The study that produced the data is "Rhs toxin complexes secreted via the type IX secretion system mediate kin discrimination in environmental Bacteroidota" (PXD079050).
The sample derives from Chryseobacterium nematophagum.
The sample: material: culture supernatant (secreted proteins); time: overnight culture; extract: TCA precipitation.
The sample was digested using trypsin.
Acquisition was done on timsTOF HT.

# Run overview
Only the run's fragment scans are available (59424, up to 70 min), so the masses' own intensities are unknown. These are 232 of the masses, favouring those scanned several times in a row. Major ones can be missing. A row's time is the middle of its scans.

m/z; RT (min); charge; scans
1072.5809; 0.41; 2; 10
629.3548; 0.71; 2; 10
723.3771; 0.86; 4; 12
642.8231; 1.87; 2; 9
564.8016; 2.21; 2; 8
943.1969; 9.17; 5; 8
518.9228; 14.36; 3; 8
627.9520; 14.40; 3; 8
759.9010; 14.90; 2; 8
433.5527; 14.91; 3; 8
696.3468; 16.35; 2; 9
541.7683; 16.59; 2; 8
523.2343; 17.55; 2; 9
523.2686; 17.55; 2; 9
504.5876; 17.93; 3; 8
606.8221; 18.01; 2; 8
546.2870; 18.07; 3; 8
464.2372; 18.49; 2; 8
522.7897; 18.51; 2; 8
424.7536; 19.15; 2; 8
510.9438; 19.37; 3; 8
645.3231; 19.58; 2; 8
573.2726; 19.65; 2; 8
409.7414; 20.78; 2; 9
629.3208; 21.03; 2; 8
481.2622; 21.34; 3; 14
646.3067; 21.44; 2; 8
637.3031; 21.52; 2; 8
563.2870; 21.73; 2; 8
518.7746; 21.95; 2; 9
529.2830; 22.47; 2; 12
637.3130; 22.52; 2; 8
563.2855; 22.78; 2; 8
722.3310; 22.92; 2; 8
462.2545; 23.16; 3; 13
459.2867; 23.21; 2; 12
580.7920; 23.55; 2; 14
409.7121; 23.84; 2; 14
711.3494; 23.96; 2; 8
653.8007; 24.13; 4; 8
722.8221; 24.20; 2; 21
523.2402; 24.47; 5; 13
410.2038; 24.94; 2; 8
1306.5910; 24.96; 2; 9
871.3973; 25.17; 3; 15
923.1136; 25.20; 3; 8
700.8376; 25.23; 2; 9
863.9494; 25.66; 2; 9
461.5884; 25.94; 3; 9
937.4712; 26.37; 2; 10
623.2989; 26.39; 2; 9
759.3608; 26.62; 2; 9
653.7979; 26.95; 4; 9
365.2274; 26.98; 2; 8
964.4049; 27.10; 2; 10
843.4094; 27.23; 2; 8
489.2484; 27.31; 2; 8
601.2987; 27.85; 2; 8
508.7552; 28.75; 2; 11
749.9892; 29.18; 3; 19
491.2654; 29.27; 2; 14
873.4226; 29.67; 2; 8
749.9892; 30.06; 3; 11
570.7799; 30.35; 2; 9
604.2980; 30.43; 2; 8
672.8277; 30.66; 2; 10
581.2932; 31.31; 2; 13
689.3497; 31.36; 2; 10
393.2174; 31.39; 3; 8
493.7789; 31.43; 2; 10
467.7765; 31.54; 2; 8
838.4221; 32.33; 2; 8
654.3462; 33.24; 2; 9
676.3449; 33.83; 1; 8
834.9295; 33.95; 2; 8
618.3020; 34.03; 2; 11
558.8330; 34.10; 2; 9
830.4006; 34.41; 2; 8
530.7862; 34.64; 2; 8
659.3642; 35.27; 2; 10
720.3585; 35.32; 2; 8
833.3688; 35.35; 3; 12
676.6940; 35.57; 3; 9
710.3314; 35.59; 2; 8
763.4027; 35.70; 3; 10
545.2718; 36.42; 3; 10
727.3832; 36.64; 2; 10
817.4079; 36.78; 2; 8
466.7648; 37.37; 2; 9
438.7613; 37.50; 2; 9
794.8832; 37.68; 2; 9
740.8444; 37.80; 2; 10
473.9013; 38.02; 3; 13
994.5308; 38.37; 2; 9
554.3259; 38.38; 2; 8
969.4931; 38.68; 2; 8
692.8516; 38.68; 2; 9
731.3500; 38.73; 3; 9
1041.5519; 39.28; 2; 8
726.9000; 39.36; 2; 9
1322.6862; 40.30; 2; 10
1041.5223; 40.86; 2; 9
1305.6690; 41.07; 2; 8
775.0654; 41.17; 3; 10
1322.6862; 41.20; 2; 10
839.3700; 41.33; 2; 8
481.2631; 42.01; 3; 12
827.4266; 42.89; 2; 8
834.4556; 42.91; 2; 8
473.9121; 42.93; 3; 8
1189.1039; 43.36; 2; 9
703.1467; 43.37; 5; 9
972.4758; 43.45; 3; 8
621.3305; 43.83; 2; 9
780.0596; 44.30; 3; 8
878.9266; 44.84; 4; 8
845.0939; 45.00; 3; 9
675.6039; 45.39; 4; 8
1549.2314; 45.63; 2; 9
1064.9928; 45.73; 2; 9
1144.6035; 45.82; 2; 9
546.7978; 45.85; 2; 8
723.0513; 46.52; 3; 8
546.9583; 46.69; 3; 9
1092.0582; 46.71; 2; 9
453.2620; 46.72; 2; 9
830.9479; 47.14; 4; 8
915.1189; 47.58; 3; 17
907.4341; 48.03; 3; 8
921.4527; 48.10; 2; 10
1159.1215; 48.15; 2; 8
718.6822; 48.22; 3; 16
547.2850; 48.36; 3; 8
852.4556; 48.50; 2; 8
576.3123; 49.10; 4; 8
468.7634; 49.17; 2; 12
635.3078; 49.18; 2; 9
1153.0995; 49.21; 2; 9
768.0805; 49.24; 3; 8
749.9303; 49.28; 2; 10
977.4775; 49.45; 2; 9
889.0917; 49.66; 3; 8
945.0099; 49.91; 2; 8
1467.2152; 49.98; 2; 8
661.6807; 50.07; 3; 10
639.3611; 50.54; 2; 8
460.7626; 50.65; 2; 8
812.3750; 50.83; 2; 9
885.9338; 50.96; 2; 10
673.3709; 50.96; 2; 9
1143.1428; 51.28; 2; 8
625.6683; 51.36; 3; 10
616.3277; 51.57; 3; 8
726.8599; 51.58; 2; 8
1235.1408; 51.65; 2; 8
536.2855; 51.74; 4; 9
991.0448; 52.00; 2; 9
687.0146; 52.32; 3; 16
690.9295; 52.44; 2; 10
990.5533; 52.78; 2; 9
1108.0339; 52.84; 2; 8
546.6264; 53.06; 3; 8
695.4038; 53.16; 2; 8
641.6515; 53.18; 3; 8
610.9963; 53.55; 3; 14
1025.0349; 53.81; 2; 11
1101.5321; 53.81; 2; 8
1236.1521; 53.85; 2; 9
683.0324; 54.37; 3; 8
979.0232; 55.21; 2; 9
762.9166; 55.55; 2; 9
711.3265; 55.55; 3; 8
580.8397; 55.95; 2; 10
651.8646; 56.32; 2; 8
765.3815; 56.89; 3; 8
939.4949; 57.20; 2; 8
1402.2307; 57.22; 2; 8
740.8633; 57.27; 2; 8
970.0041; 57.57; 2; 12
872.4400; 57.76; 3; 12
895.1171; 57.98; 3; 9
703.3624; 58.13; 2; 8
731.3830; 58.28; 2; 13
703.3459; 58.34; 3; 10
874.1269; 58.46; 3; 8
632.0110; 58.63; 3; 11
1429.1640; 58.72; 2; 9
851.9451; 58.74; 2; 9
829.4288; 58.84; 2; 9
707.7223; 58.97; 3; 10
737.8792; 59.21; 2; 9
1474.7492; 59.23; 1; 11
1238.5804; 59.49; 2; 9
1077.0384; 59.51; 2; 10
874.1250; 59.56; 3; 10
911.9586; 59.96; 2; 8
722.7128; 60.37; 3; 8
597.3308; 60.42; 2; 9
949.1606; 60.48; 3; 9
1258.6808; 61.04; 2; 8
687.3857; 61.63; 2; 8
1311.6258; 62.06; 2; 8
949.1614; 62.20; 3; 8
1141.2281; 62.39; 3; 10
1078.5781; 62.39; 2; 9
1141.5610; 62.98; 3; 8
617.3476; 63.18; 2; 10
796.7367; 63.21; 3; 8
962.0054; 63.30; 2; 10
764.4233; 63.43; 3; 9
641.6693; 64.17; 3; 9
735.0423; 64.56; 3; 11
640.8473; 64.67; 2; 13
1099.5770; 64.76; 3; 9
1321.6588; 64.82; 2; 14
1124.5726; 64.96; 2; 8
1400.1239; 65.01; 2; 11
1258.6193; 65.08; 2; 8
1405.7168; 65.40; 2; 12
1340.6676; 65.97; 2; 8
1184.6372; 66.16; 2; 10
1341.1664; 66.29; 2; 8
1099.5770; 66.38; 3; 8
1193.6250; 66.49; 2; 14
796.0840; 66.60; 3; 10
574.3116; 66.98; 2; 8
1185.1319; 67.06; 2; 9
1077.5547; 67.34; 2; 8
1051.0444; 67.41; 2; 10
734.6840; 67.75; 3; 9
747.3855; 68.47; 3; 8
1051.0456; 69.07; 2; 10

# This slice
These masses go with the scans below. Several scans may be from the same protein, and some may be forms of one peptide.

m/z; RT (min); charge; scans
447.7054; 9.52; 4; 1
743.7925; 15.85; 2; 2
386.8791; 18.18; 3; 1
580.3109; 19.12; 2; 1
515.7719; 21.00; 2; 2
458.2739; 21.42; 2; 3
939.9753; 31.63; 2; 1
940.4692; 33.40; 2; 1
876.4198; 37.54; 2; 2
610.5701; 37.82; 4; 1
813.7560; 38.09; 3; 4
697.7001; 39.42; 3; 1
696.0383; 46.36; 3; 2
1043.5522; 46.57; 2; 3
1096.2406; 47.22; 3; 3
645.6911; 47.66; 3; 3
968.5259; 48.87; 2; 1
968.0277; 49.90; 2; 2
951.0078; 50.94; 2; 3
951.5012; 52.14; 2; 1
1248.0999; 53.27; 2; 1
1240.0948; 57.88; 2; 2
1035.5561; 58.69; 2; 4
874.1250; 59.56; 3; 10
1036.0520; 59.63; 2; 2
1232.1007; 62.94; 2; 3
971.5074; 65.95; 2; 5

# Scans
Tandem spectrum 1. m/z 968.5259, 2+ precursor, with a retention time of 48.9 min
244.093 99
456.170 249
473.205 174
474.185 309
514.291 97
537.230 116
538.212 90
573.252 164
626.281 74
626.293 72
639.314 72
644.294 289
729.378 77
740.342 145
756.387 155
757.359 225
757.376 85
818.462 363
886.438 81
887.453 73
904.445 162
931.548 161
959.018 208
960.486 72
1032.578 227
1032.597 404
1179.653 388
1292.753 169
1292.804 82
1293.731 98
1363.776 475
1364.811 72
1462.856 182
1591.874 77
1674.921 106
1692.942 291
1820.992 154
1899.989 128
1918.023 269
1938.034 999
Likeliest peptide: N(deam)QTEVALFTLTAEEIKK
Certainty: 0.65
Close rivals: NQ(deam)TEVALFTLTAEEIKK [0.35]
Matched peaks under the best match:
y7: 818.462
y8: 931.548
y9: 1032.597
y10: 1179.653
y11: 1292.753
y12: 1363.776
y13: 1462.856
y15: 1692.942
y16: 1820.992
b2: 244.093
b4: 474.185
b5: 573.252
b6: 644.294
b7: 757.376
b8: 904.445
y15-H2O: 1674.921
b4-H2O: 456.170
b6-H2O: 626.281
b7-NH3: 740.342
b8-H2O: 886.438
a7: 729.378

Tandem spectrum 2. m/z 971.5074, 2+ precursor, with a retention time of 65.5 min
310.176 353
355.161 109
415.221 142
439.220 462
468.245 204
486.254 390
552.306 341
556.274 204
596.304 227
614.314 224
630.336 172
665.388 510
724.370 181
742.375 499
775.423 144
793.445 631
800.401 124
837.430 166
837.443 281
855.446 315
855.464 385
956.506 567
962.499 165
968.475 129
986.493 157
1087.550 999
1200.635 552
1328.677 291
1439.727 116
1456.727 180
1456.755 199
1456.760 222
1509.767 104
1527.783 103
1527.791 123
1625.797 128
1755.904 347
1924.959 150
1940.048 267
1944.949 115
Likeliest peptide: SVIDAQQLMYQLLEYK
Certainty: 0.99
Close rivals: none
Matched peaks:
y2: 310.176
y3: 439.220
y4: 552.306
y5: 665.388
y6: 793.445
y7: 956.506
y8: 1087.550
y9: 1200.635
y10: 1328.677
y11: 1456.755
y12: 1527.791
y14: 1755.904
b4: 415.221
b5: 486.254
b6: 614.314
b7: 742.375
b8: 855.464
b9: 986.493
y11-NH3: 1439.727
y12-H2O: 1509.767
y13-NH3: 1625.797
b5-H2O: 468.245
b6-H2O: 596.304
b7-H2O: 724.370
b8-H2O: 837.443
b9-H2O: 968.475
p-H2O++: 962.499

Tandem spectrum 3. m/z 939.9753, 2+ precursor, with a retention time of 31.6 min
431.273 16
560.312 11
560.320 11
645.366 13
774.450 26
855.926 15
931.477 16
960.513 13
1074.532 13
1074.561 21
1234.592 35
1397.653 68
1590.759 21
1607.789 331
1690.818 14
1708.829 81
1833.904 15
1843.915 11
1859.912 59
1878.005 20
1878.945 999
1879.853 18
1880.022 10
Likeliest peptide: GLTPIYC(cam)NGETLEQRK
Certainty: 0.99
Close rivals: none
Matched peaks:
y3: 431.273
y4: 560.312
y6: 774.450
y8: 960.513
y9: 1074.561
y10: 1234.592
y11: 1397.653
y13: 1607.789
y14: 1708.829
b6: 645.366
y13-NH3: 1590.759
y14-H2O: 1690.818
p-NH3++: 931.477
p: 1878.945

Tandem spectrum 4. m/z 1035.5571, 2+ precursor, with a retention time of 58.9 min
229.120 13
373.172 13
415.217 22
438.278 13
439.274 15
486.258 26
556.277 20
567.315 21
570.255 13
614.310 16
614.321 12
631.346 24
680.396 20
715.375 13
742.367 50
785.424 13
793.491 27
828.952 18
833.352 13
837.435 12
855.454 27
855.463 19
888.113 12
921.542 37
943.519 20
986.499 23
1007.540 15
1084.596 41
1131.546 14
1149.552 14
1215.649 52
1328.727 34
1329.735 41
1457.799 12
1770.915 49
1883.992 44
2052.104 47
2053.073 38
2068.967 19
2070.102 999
Compared with scan 2, the neutral mass is about 128.10 Da heavier. The peaks in common include scan 2's b4, b5, b6, b7, b8 and b9. Shifted by that mass: scan 2's y2 to 438.278 (y3 here), y3 to 567.315 (y4 here), y4 to 680.396 (y5 here), y5 to 793.491 (y6 here), y6 to 921.542 (y7 here).
Likeliest peptide: SVIDAQQLMYQLLEYKK
Certainty: 0.99
Close rivals: none
Matched peaks:
y3: 438.278
y4: 567.315
y5: 680.396
y6: 793.491
y7: 921.542
y8: 1084.596
y9: 1215.649
y10: 1328.727
y14: 1770.915
y15: 1883.992
b4: 415.217
b5: 486.258
b6: 614.310
b7: 742.367
b8: 855.454
b9: 986.499
b10: 1149.552
b8-H2O: 837.435
b10-H2O: 1131.546
p: 2070.102
y10 isotope: 1329.735

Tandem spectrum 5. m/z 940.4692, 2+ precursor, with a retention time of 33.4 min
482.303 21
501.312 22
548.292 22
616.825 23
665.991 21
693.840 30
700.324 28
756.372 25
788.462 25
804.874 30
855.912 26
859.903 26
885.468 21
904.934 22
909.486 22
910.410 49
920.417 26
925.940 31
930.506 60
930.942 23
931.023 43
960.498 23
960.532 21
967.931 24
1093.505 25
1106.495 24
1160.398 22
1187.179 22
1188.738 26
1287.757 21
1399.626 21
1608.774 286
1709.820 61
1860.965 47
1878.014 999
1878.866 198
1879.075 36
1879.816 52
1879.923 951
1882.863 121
Against scan 3, the neutral mass is about 0.99 Da heavier. Shared peaks include that scan's y8. Moved by the same mass: that scan's y13 to 1608.774, y14 to 1709.820.
Likeliest peptide: GLTPIYC(cam)N(deam)GETLEQRK
Certainty: 0.65
Close rivals: none
Matched peaks:
y8: 960.498
y12++: 756.372
y13: 1608.774
y13++: 804.874
y14: 1709.820
b5: 482.303
b8: 920.417
b10: 1106.495
y7-H2O: 885.468
p: 1879.923

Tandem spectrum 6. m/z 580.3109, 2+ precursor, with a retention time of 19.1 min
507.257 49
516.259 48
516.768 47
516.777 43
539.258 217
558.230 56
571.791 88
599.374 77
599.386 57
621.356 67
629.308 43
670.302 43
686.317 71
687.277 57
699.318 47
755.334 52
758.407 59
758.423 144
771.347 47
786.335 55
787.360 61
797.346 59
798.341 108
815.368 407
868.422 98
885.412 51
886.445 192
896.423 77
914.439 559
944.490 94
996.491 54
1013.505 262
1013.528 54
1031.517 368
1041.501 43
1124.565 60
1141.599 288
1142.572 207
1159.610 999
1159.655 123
Likeliest peptide: KSGQ(deam)HFEVVK
Certainty: 0.98
Close rivals: none
Matched peaks:
y5: 621.356
y6: 758.423
y8: 944.490
y9: 1031.517
y9++: 516.259
b5: 539.258
b6: 686.317
b7: 815.368
b8: 914.439
b9: 1013.505
b9++: 507.257
b7-NH3: 798.341
b8-H2O: 896.423
b9-NH3: 996.491
a8: 886.445
p-NH3++: 571.791
p: 1159.610

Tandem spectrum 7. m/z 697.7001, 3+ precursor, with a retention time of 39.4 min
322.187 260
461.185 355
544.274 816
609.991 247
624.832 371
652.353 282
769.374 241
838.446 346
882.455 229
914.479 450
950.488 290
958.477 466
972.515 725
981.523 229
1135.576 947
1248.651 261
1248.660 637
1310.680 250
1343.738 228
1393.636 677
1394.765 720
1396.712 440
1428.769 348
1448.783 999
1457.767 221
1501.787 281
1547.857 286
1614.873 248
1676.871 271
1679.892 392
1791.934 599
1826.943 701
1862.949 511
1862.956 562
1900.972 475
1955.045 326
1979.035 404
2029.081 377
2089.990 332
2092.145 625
Likeliest peptide: EVADEVSILYGGSVKPDNAK
Certainty: 0.99
Close rivals: none
Matched peaks:
y5: 544.274
y10: 972.515
y11: 1135.576
y12: 1248.660
y12++: 624.832
y14: 1448.783
y15: 1547.857
y16: 1676.871
y17: 1791.934
y18: 1862.949
y19++: 981.523
y13-H2O: 1343.738

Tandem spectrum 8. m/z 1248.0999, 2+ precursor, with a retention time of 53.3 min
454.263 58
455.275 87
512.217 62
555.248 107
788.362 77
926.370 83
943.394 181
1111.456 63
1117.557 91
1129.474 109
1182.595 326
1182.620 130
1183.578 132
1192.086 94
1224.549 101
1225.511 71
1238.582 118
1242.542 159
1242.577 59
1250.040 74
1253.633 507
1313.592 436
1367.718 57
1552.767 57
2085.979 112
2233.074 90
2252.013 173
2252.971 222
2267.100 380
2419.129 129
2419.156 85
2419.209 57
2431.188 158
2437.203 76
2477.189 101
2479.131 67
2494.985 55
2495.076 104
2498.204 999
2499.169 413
Likeliest peptide: NNPTQC(cam)EVWIAPPSLYLM(ox)M(ox)AK
Certainty: 0.90
Close rivals: none
Matched peaks:
y4: 512.217
y6: 788.362
y10: 1182.595
y11: 1253.633
y13: 1552.767
y19: 2267.100
b5: 555.248
b8: 943.394
b9: 1129.474
b10: 1242.542
b11: 1313.592
b8-NH3: 926.370
b9-H2O: 1111.456
b10-H2O: 1224.549
b10-NH3: 1225.511

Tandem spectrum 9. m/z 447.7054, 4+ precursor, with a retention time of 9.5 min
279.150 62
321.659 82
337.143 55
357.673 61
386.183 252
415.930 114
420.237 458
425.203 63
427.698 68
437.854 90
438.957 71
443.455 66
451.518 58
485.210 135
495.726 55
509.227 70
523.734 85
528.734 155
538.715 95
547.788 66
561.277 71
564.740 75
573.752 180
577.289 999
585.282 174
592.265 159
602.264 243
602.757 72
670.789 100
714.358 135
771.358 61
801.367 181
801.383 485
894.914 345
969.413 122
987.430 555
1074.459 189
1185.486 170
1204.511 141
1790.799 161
Likeliest peptide: RQYHGETDSHC(cam)NRK
Certainty: 0.99
Close rivals: none
Matched peaks:
y4: 577.289
y5: 714.358
y5++: 357.673
y6: 801.383
y8++: 509.227
y9++: 573.752
y10++: 602.264
y11++: 670.789
b4: 585.282
b5++: 321.659
b6: 771.358
b6++: 386.183
b8: 987.430
b9: 1074.459
y9-H2O++: 564.740
y10-H2O: 1185.486
b7-H2O++: 427.698
b8-H2O: 969.413
b8-H2O++: 485.210
b9-H2O++: 528.734
a3: 420.237
p-NH3++++: 443.455

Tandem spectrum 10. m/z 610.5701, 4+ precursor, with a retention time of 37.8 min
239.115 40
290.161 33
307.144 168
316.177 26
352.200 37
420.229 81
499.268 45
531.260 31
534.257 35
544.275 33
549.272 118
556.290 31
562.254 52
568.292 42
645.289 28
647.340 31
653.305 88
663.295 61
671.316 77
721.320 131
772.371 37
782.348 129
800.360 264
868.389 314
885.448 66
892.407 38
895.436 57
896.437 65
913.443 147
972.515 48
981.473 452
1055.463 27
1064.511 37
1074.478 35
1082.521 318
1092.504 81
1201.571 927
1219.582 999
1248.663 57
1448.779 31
Relative to scan 7, this peptide measures about 348.17 Da heavier. Shared peaks include scan 7's y5, y10, y12 and y14.
Likeliest peptide: YGKEVADEVSILYGGSVKPDNAK
Certainty: 0.90
Close rivals: none
Matched peaks:
y5: 544.275
y10: 972.515
y11++: 568.292
y12: 1248.663
y14: 1448.779
b8: 892.407

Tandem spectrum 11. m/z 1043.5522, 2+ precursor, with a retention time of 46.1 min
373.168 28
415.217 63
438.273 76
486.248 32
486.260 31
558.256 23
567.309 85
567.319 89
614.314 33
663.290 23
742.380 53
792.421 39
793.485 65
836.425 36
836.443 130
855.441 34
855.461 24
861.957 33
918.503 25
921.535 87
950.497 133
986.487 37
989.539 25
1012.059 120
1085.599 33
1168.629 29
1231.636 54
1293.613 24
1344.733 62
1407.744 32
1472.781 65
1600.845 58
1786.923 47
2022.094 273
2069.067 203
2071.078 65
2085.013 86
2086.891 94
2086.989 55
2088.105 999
Against scan 4, this peptide measures about 15.99 Da heavier. The peaks in common include scan 4's b5, b6, b7, b8, y3, y4, y6 and y7. Moved by the same mass: that scan's y9 to 1231.636, y10 to 1344.733, y14 to 1786.923.
Likeliest peptide: SVIDAQQLM(ox)YQLLEYKK
Certainty: 0.99
Close rivals: none
Matched peaks:
y3: 438.273
y4: 567.309
y6: 793.485
y7: 921.535
y9: 1231.636
y10: 1344.733
y11: 1472.781
y12: 1600.845
y13++: 836.443
y14: 1786.923
y15++: 950.497
b4: 415.217
b5: 486.260
b6: 614.314
b7: 742.380
b8: 855.461
b11: 1293.613
y12-NH3++: 792.421
y15-CH4SO++: 918.503

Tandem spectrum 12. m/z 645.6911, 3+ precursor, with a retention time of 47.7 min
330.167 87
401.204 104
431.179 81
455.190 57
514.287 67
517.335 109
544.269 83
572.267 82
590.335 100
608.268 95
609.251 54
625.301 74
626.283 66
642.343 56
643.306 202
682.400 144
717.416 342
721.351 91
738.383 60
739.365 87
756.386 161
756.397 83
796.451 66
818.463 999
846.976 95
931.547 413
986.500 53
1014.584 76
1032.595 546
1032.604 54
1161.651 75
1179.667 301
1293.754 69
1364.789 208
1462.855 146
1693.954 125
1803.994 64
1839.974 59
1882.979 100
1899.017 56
Likeliest peptide: NQTEVALFTLTAEEIKK
Certainty: 0.99
Close rivals: none
Matched peaks:
y4: 517.335
y6: 717.416
y7: 818.463
y8: 931.547
y9: 1032.595
y10: 1179.667
y10++: 590.335
y12++: 682.400
y13: 1462.855
y14++: 796.451
y15++: 846.976
b5: 572.267
b6: 643.306
b7: 756.386
y9-H2O: 1014.584
y10-H2O: 1161.651
b4-H2O: 455.190
b6-H2O: 625.301
b6-NH3: 626.283
b7-H2O: 738.383
b7-NH3: 739.365
b9-H2O: 986.500
int(TEV): 330.167
int(TEVA): 401.204
int(TAEE): 431.179

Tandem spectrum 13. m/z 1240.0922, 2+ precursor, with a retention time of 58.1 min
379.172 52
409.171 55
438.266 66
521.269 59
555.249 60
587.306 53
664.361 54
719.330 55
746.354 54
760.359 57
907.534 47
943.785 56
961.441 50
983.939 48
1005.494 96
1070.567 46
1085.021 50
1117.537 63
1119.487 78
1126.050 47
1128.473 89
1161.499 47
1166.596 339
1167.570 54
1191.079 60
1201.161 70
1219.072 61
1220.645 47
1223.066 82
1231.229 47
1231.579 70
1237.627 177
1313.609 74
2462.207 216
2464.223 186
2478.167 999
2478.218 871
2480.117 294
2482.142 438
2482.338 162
Likeliest peptide: NNPTQC(cam)EVWIAPPSLYLM(ox)MAK
Certainty: 0.35
Close rivals: NNPTQC(cam)EVWIAPPSLYLMM(ox)AK [0.25]
Matched peaks under the best match:
y10: 1166.596
y11: 1237.627
y19++: 1126.050
b5: 555.249
b11: 1313.609
y19-NH3++: 1117.537
p-NH3++: 1231.579

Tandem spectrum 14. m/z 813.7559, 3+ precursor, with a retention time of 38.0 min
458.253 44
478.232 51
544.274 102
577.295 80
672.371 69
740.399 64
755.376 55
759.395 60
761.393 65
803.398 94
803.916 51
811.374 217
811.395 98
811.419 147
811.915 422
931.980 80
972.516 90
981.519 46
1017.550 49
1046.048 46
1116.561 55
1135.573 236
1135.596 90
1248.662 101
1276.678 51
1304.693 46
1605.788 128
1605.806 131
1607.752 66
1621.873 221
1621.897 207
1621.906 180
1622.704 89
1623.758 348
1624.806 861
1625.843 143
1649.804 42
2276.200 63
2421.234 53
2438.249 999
Same neutral mass as scan 10, at another charge and at about the same time. Recurring here: scan 10's y5, y10 and y12.
Likeliest peptide: YGKEVADEVSILYGGSVKPDNAK
Certainty: 0.90
Close rivals: none
Matched peaks:
y5: 544.274
y6: 672.371
y9++: 458.253
y10: 972.516
y11: 1135.573
y12: 1248.662
y18++: 931.980
y19++: 981.519
y20++: 1046.048
y21+++: 740.399
y22: 2276.200
b4: 478.232
b5: 577.295
b12: 1304.693
a12: 1276.678

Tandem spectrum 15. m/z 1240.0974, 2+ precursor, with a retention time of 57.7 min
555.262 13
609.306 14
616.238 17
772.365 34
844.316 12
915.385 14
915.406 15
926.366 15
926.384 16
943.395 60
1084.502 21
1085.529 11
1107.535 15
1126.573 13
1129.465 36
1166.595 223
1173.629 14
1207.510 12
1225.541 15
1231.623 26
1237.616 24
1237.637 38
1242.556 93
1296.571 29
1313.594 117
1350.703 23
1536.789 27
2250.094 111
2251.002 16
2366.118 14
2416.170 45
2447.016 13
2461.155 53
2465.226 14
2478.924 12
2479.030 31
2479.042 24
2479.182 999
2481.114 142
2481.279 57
Likeliest peptide: NNPTQC(cam)EVWIAPPSLYLM(ox)MAK
Certainty: 0.45
Close rivals: NNPTQC(cam)EVWIAPPSLYLMM(ox)AK [0.45]
Matched peaks under the best match:
y5: 609.306
y6: 772.365
y10: 1166.595
y11: 1237.637
y12: 1350.703
y13: 1536.789
b5: 555.262
b7: 844.316
b8: 943.395
b9: 1129.465
b10: 1242.556
b11: 1313.594
y11-CH4SO: 1173.629
b8-NH3: 926.366
b10-NH3: 1225.541
b11-NH3: 1296.571
p: 2479.182
int(PTQC(cam)E): 616.238

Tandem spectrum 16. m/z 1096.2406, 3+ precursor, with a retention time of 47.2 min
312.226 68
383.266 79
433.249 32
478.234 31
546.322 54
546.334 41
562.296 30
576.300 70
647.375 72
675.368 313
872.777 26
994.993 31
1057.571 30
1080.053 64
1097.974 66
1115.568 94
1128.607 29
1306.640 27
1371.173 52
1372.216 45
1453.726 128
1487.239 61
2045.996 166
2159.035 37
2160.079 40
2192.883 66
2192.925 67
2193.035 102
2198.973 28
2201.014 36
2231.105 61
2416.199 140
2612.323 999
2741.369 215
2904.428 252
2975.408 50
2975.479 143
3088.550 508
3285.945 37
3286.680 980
Likeliest peptide: VVIAYEPVWAIGTGETATPEQAQEIHAHIR
Certainty: 0.90
Close rivals: none
Matched peaks:
y18++: 994.993
y19: 2045.996
y20++: 1080.053
y21++: 1115.568
y22: 2416.199
y24: 2612.323
y25: 2741.369
y25++: 1371.173
y26: 2904.428
y27: 2975.479
y28: 3088.550
b3: 312.226
b4: 383.266
b5: 546.334
b6: 675.368
b9: 1057.571
b10: 1128.607
a6: 647.375
p: 3286.680

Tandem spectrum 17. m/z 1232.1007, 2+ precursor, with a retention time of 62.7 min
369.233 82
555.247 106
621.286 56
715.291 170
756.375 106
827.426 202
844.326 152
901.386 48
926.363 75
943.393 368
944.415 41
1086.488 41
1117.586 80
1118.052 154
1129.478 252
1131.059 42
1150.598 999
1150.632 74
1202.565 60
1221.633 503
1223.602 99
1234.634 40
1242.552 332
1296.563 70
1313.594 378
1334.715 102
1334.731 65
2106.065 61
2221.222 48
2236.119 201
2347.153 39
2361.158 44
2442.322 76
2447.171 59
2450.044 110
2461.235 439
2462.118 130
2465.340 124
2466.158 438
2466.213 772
Compared with scan 8, this peptide measures about 32.00 Da lighter. The peaks in common include that scan's b5, b8, b9, b10 and b11. Shifted by that mass: that scan's y6 to 756.375, y10 to 1150.598, y11 to 1221.633.
Likeliest peptide: NNPTQC(cam)EVWIAPPSLYLMMAK
Certainty: 0.90
Close rivals: none
Matched peaks:
y6: 756.375
y10: 1150.598
y11: 1221.633
y12: 1334.715
y19++: 1118.052
b5: 555.247
b6: 715.291
b7: 844.326
b8: 943.393
b9: 1129.478
b10: 1242.552
b11: 1313.594
b8-NH3: 926.363
b11-NH3: 1296.563

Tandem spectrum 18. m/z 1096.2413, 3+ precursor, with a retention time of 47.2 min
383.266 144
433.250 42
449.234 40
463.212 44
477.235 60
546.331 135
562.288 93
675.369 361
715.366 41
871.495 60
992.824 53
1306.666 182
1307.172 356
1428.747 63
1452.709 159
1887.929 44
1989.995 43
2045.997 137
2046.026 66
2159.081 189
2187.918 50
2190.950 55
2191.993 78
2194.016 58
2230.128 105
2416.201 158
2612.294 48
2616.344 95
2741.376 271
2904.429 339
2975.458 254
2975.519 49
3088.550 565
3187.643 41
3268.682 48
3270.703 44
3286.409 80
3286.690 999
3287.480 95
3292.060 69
The same precursor as scan 16 and at about the same time. Recurring here: scan 16's b6, y19, y22, y24, y25, y26, y27 and y28.
Likeliest peptide: VVIAYEPVWAIGTGETATPEQAQEIHAHIR
Certainty: 0.90
Close rivals: none
Matched peaks:
y12: 1428.747
y17: 1887.929
y19: 2045.997
y20: 2159.081
y21: 2230.128
y22: 2416.201
y24: 2612.294
y24++: 1306.666
y25: 2741.376
y26: 2904.429
y26++: 1452.709
y27: 2975.458
y28: 3088.550
y29: 3187.643
b4: 383.266
b5: 546.331
b6: 675.369
b8: 871.495
p: 3286.690
int(IAYE): 477.235
y24++ isotope: 1307.172

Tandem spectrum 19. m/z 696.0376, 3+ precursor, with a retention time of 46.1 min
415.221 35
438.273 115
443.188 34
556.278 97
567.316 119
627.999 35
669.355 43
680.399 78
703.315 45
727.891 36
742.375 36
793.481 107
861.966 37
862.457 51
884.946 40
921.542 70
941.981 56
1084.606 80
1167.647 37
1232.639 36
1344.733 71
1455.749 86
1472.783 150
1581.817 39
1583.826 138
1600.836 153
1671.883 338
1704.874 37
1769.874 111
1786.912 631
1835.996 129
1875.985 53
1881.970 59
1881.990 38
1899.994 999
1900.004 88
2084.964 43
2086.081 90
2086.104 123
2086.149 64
The same neutral mass as scan 11, at another charge and at about the same time. Recurring here: that scan's y3, y4, y6, y7, y10, y11, y12 and y14.
Likeliest peptide: SVIDAQQLM(ox)YQLLEYKK
Certainty: 0.99
Close rivals: none
Matched peaks:
y3: 438.273
y4: 567.316
y5: 680.399
y6: 793.481
y7: 921.542
y8: 1084.606
y10: 1344.733
y11: 1472.783
y12: 1600.836
y13: 1671.883
y14: 1786.912
y15: 1899.994
b4: 415.221
b7: 742.375
y9-CH4SO: 1167.647
y11-NH3: 1455.749
y11-H2O++: 727.891
y12-NH3: 1583.826
y14-NH3: 1769.874
y14-H2O++: 884.946
y15-CH4SO: 1835.996
y15-H2O: 1881.970
y15-NH3++: 941.981
b16-CH4SO: 1875.985
p: 2086.104
int(DAQQ): 443.188

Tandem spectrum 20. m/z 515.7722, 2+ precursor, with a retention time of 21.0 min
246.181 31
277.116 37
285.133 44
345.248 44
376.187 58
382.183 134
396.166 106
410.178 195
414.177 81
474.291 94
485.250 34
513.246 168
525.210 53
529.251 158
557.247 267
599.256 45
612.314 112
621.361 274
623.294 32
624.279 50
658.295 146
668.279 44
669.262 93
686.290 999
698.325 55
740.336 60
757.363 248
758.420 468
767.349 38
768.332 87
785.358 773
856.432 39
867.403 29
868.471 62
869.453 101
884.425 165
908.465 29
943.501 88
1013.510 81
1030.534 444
Compared with scan 6, this peptide measures about 129.08 Da lighter. Recurring here: scan 6's y5 and y6. Moved by the same mass: that scan's b5 to 410.178 (b4 here), b6 to 557.247 (b5 here), b7 to 686.290 (b6 here), b8 to 785.358 (b7 here), b9 to 884.425 (b8 here).
Likeliest peptide: SGQHFEVVK
Certainty: 0.99
Close rivals: none
Matched peaks:
y2: 246.181
y3: 345.248
y4: 474.291
y5: 621.361
y6: 758.420
y8: 943.501
b4: 410.178
b5: 557.247
b6: 686.290
b7: 785.358
b8: 884.425
y7-H2O: 868.471
y7-NH3: 869.453
b6-H2O: 668.279
b6-NH3: 669.262
b7-H2O: 767.349
b7-NH3: 768.332
b8-NH3: 867.403
a4: 382.183
a5: 529.251
a6: 658.295
a7: 757.363
a8: 856.432
p: 1030.534
int(FE): 277.116
int(HF): 285.133
int(FEV): 376.187
int(HFE-H2O): 396.166
int(HFE): 414.177
int(HFEV): 513.246

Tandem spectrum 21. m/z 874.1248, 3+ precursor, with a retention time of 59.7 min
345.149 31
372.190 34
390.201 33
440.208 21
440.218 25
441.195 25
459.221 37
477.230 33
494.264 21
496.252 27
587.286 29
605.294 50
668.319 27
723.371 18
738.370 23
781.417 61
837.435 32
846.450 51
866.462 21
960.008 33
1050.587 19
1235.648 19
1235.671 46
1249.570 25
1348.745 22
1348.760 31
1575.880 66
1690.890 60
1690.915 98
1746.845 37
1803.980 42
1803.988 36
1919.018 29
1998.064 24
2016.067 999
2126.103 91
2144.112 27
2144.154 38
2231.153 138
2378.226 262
Likeliest peptide: EIFSQPDIDGGLIGGAALKLEDFSK
Certainty: 0.99
Close rivals: none
Matched peaks:
y6: 738.370
y7: 866.462
y9: 1050.587
y12: 1235.671
y13: 1348.745
y16: 1575.880
y17: 1690.890
y18: 1803.988
y19: 1919.018
y19++: 960.008
y20: 2016.067
y21: 2144.112
y22: 2231.153
y23: 2378.226
b3: 390.201
b4: 477.230
b5: 605.294
y17-NH3++: 837.435
y20-H2O: 1998.064
y21-H2O: 2126.103
b3-H2O: 372.190
b4-H2O: 459.221
b5-H2O: 587.286
int(PDID): 441.195

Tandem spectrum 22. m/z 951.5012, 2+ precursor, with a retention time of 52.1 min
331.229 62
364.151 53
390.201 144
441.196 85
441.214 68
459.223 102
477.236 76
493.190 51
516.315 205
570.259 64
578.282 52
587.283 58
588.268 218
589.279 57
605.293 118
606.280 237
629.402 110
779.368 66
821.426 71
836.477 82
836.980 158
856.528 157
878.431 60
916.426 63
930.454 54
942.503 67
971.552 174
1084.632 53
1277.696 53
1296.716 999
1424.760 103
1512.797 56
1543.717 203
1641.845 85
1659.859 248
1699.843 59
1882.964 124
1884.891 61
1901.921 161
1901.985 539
Likeliest peptide: EIFSQPDIDGGLIGGAALK as its M+1 isotope
Certainty: 0.70
Close rivals: EIFSQ(deam)PDIDGGLIGGAALK [0.15]
Matched peaks under the best match:
y3: 331.229
y6: 516.315
y7: 629.402
y10: 856.528
y11: 971.552
y12: 1084.632
y14: 1296.716
y15: 1424.760
b3: 390.201
b4: 477.236
b5: 605.293
b8: 930.454
y17-NH3: 1641.845
y17-NH3++: 821.426
b4-H2O: 459.223
b5-H2O: 587.283
b5-NH3: 588.268
p-NH3++: 942.503
int(PDID): 441.196

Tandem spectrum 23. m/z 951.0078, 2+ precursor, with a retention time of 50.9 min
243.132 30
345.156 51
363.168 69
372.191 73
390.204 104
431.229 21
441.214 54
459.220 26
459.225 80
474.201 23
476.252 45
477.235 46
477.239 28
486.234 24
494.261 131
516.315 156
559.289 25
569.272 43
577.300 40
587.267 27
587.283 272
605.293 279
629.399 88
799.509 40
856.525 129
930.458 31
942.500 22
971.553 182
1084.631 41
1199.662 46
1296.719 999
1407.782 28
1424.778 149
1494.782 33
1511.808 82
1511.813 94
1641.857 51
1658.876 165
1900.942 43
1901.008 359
Against scan 21, this peptide measures about 719.35 Da lighter. Recurring here: that scan's b3, b4 and b5. Shifted by that mass: that scan's y12 to 516.315 (y6 here), y13 to 629.399 (y7 here), y16 to 856.525 (y10 here), y17 to 971.553 (y11 here), y18 to 1084.631 (y12 here).
Likeliest peptide: EIFSQPDIDGGLIGGAALK
Certainty: 0.99
Close rivals: none
Matched peaks:
y6: 516.315
y7: 629.399
y9: 799.509
y10: 856.525
y11: 971.553
y12: 1084.631
y13: 1199.662
y14: 1296.719
y15: 1424.778
y16: 1511.808
y17: 1658.876
b2: 243.132
b3: 390.204
b4: 477.235
b5: 605.293
b8: 930.458
y16-NH3: 1494.782
y17-NH3: 1641.857
b3-H2O: 372.191
b4-H2O: 459.225
b5-H2O: 587.283
a5: 577.300
p-NH3++: 942.500
p: 1901.008
int(FSQ-H2O): 345.156
int(FSQ): 363.168
int(IFSQ): 476.252

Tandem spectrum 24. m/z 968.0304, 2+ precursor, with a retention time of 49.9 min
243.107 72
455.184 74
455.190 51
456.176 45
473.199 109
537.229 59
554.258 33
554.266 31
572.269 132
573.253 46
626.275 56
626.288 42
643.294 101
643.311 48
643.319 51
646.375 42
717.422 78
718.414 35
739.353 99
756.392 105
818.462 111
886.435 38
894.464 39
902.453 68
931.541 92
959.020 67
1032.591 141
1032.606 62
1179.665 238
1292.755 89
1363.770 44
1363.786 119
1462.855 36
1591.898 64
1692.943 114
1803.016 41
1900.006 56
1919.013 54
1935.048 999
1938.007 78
The same neutral mass as scan 12, at another charge, but 2 min later. The peaks in common include that scan's b6, b7, y6, y7, y8, y9, y10 and y13.
Likeliest peptide: NQTEVALFTLTAEEIKK
Certainty: 0.99
Close rivals: none
Matched peaks:
y5: 646.375
y6: 717.422
y7: 818.462
y8: 931.541
y9: 1032.591
y10: 1179.665
y11: 1292.755
y12: 1363.786
y13: 1462.855
y14: 1591.898
y15: 1692.943
b2: 243.107
b4: 473.199
b5: 572.269
b6: 643.311
b7: 756.392
y16-H2O: 1803.016
b4-H2O: 455.190
b4-NH3: 456.176
b5-H2O: 554.258
b6-NH3: 626.275
b8-NH3: 886.435
p-H2O++: 959.020
p: 1935.048

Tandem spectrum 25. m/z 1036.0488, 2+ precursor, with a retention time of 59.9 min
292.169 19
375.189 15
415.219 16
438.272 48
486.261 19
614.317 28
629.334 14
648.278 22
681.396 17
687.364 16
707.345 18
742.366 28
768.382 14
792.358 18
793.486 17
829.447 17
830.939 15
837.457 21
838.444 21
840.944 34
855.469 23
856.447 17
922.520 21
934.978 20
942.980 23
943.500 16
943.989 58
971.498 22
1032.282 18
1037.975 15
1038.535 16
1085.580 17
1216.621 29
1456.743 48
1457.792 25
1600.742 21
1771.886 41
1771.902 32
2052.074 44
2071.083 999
Against scan 4, the neutral mass is about 0.98 Da heavier. Shared peaks include scan 4's b4, b5, b6, b7, b8, y3 and y6. Shifted by that mass: that scan's y7 to 922.520, y8 to 1085.580, y9 to 1216.621, y14 to 1771.886.
Likeliest peptide: SVIDAQQLMYQ(deam)LLEYKK
Certainty: 0.99
Close rivals: none
Matched peaks:
y3: 438.272
y6: 793.486
y7: 922.520
y8: 1085.580
y9: 1216.621
y11: 1457.792
y14: 1771.886
y15++: 942.980
b4: 415.219
b5: 486.261
b6: 614.317
b7: 742.366
b8: 855.469
b8-H2O: 837.457
b8-NH3: 838.444
p: 2071.083

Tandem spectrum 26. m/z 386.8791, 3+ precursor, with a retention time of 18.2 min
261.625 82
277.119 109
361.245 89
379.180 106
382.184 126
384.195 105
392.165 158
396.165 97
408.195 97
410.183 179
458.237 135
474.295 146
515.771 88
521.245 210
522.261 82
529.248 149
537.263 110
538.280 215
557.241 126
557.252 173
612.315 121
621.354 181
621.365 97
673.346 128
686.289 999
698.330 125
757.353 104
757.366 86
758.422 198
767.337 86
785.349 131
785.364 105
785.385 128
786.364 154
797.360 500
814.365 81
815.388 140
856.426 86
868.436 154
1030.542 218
Likeliest peptide: unidentified

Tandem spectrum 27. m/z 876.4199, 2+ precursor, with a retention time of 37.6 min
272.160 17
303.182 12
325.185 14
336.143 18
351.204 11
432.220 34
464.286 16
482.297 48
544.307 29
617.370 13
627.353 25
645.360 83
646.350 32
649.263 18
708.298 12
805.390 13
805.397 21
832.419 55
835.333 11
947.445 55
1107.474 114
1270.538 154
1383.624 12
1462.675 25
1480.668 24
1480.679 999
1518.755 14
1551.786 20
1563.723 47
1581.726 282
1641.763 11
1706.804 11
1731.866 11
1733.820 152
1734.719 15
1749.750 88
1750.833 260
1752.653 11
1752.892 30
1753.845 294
Compared with scan 3, the neutral mass is about 127.11 Da lighter. Shared peaks include that scan's b6. Shifted by that mass: scan 3's y9 to 947.445 (y8 here), y10 to 1107.474 (y9 here), y11 to 1270.538 (y10 here), y13 to 1480.679 (y12 here), y14 to 1581.726 (y13 here).
Likeliest peptide: GLTPIYC(cam)N(deam)GETLEQR
Certainty: 0.99
Close rivals: none
Matched peaks:
y2: 303.182
y3: 432.220
y5: 646.350
y7: 832.419
y8: 947.445
y9: 1107.474
y10: 1270.538
y11: 1383.624
y12: 1480.679
y13: 1581.726
b3: 272.160
b5: 482.297
b6: 645.360
b7: 805.390
y12-H2O: 1462.675
y13-H2O: 1563.723
b4-H2O: 351.204
b5-H2O: 464.286
b6-H2O: 627.353
a6: 617.370
int(PIYC(cam)N(deam)): 649.263

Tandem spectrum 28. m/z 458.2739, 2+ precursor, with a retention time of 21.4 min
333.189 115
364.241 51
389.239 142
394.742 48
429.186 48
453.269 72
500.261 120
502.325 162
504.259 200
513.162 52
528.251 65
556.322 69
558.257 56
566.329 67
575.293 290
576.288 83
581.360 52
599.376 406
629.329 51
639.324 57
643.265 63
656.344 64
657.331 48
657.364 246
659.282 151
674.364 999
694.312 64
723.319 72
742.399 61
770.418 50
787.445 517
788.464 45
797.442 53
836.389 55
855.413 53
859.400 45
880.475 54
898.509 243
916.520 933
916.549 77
Likeliest peptide: KIVAGNWK
Certainty: 0.99
Close rivals: none
Matched peaks:
y2: 333.189
y4: 504.259
y5: 575.293
y6: 674.364
y7: 787.445
y5-NH3: 558.257
y6-NH3: 657.331
y7-NH3: 770.418
b6-NH3: 566.329
int(AGNW): 429.186

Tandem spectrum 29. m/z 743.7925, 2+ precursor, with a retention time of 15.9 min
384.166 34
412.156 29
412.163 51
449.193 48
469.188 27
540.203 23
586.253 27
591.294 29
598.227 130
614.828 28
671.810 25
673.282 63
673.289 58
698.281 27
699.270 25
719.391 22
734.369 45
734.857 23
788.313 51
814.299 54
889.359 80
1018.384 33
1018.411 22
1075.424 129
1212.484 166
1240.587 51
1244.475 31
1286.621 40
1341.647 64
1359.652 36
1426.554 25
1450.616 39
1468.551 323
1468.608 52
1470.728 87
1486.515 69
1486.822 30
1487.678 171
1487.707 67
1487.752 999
Likeliest peptide: (pyro)-QYHGETDSHC(cam)NR
Certainty: 0.99
Close rivals: none
Matched peaks:
y3: 449.193
y4: 586.253
y5: 673.282
y6: 788.313
y7: 889.359
y8: 1018.411
y9: 1075.424
y10: 1212.484
b3: 412.163
b4: 469.188
b5: 598.227
b6: 699.270
b7: 814.299
a3: 384.166

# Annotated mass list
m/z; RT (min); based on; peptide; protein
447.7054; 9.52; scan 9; RQYHGETDSHC(cam)NRK; tpiA
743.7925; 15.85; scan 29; (pyro)-QYHGETDSHC(cam)NR; tpiA
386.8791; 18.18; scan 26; unlabelled; -
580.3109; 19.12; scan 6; KSGQ(deam)HFEVVK; tpiA
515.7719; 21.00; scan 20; SGQHFEVVK; tpiA
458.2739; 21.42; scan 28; KIVAGNWK; tpiA
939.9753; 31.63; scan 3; GLTPIYC(cam)NGETLEQRK; tpiA
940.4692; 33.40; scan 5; GLTPIYC(cam)N(deam)GETLEQRK (uncertain); tpiA, if the peptide is right
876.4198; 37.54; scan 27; GLTPIYC(cam)N(deam)GETLEQR; tpiA
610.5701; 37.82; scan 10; YGKEVADEVSILYGGSVKPDNAK; tpiA
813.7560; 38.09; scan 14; YGKEVADEVSILYGGSVKPDNAK; tpiA
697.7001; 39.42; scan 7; EVADEVSILYGGSVKPDNAK; tpiA
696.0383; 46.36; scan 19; SVIDAQQLM(ox)YQLLEYKK; tpiA
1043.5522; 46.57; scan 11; SVIDAQQLM(ox)YQLLEYKK; tpiA
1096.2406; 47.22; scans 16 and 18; VVIAYEPVWAIGTGETATPEQAQEIHAHIR; tpiA
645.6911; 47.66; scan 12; NQTEVALFTLTAEEIKK; tpiA
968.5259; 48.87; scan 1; N(deam)QTEVALFTLTAEEIKK (site uncertain); tpiA
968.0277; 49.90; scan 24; NQTEVALFTLTAEEIKK; tpiA
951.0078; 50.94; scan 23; EIFSQPDIDGGLIGGAALK; tpiA
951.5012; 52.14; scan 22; EIFSQPDIDGGLIGGAALK as its M+1 isotope (uncertain); tpiA
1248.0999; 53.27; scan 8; NNPTQC(cam)EVWIAPPSLYLM(ox)M(ox)AK; tpiA
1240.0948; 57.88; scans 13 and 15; NNPTQC(cam)EVWIAPPSLYLM(ox)MAK (site uncertain); tpiA
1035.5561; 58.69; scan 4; SVIDAQQLMYQLLEYKK; tpiA
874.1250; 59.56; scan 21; EIFSQPDIDGGLIGGAALKLEDFSK; tpiA
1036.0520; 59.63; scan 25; SVIDAQQLMYQ(deam)LLEYKK; tpiA
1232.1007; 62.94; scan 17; NNPTQC(cam)EVWIAPPSLYLMMAK; tpiA
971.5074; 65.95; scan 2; SVIDAQQLMYQLLEYK; tpiA

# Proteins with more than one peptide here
- Scans 1, 2, 3, 4, 6, 7, 8, 9, 10, 11, 12, 14, 15, 16, 17, 18, 19, 20, 21, 22, 23, 24, 25, 27, 28 and 29: 16 peptides of Triosephosphate isomerase (tpiA, A0A3M7L7U7). These scans cover residues 4-11, 15-52, 100-113, 121-192 and 199-246 of its 252 residues. Scans 5 and 13 may belong here too.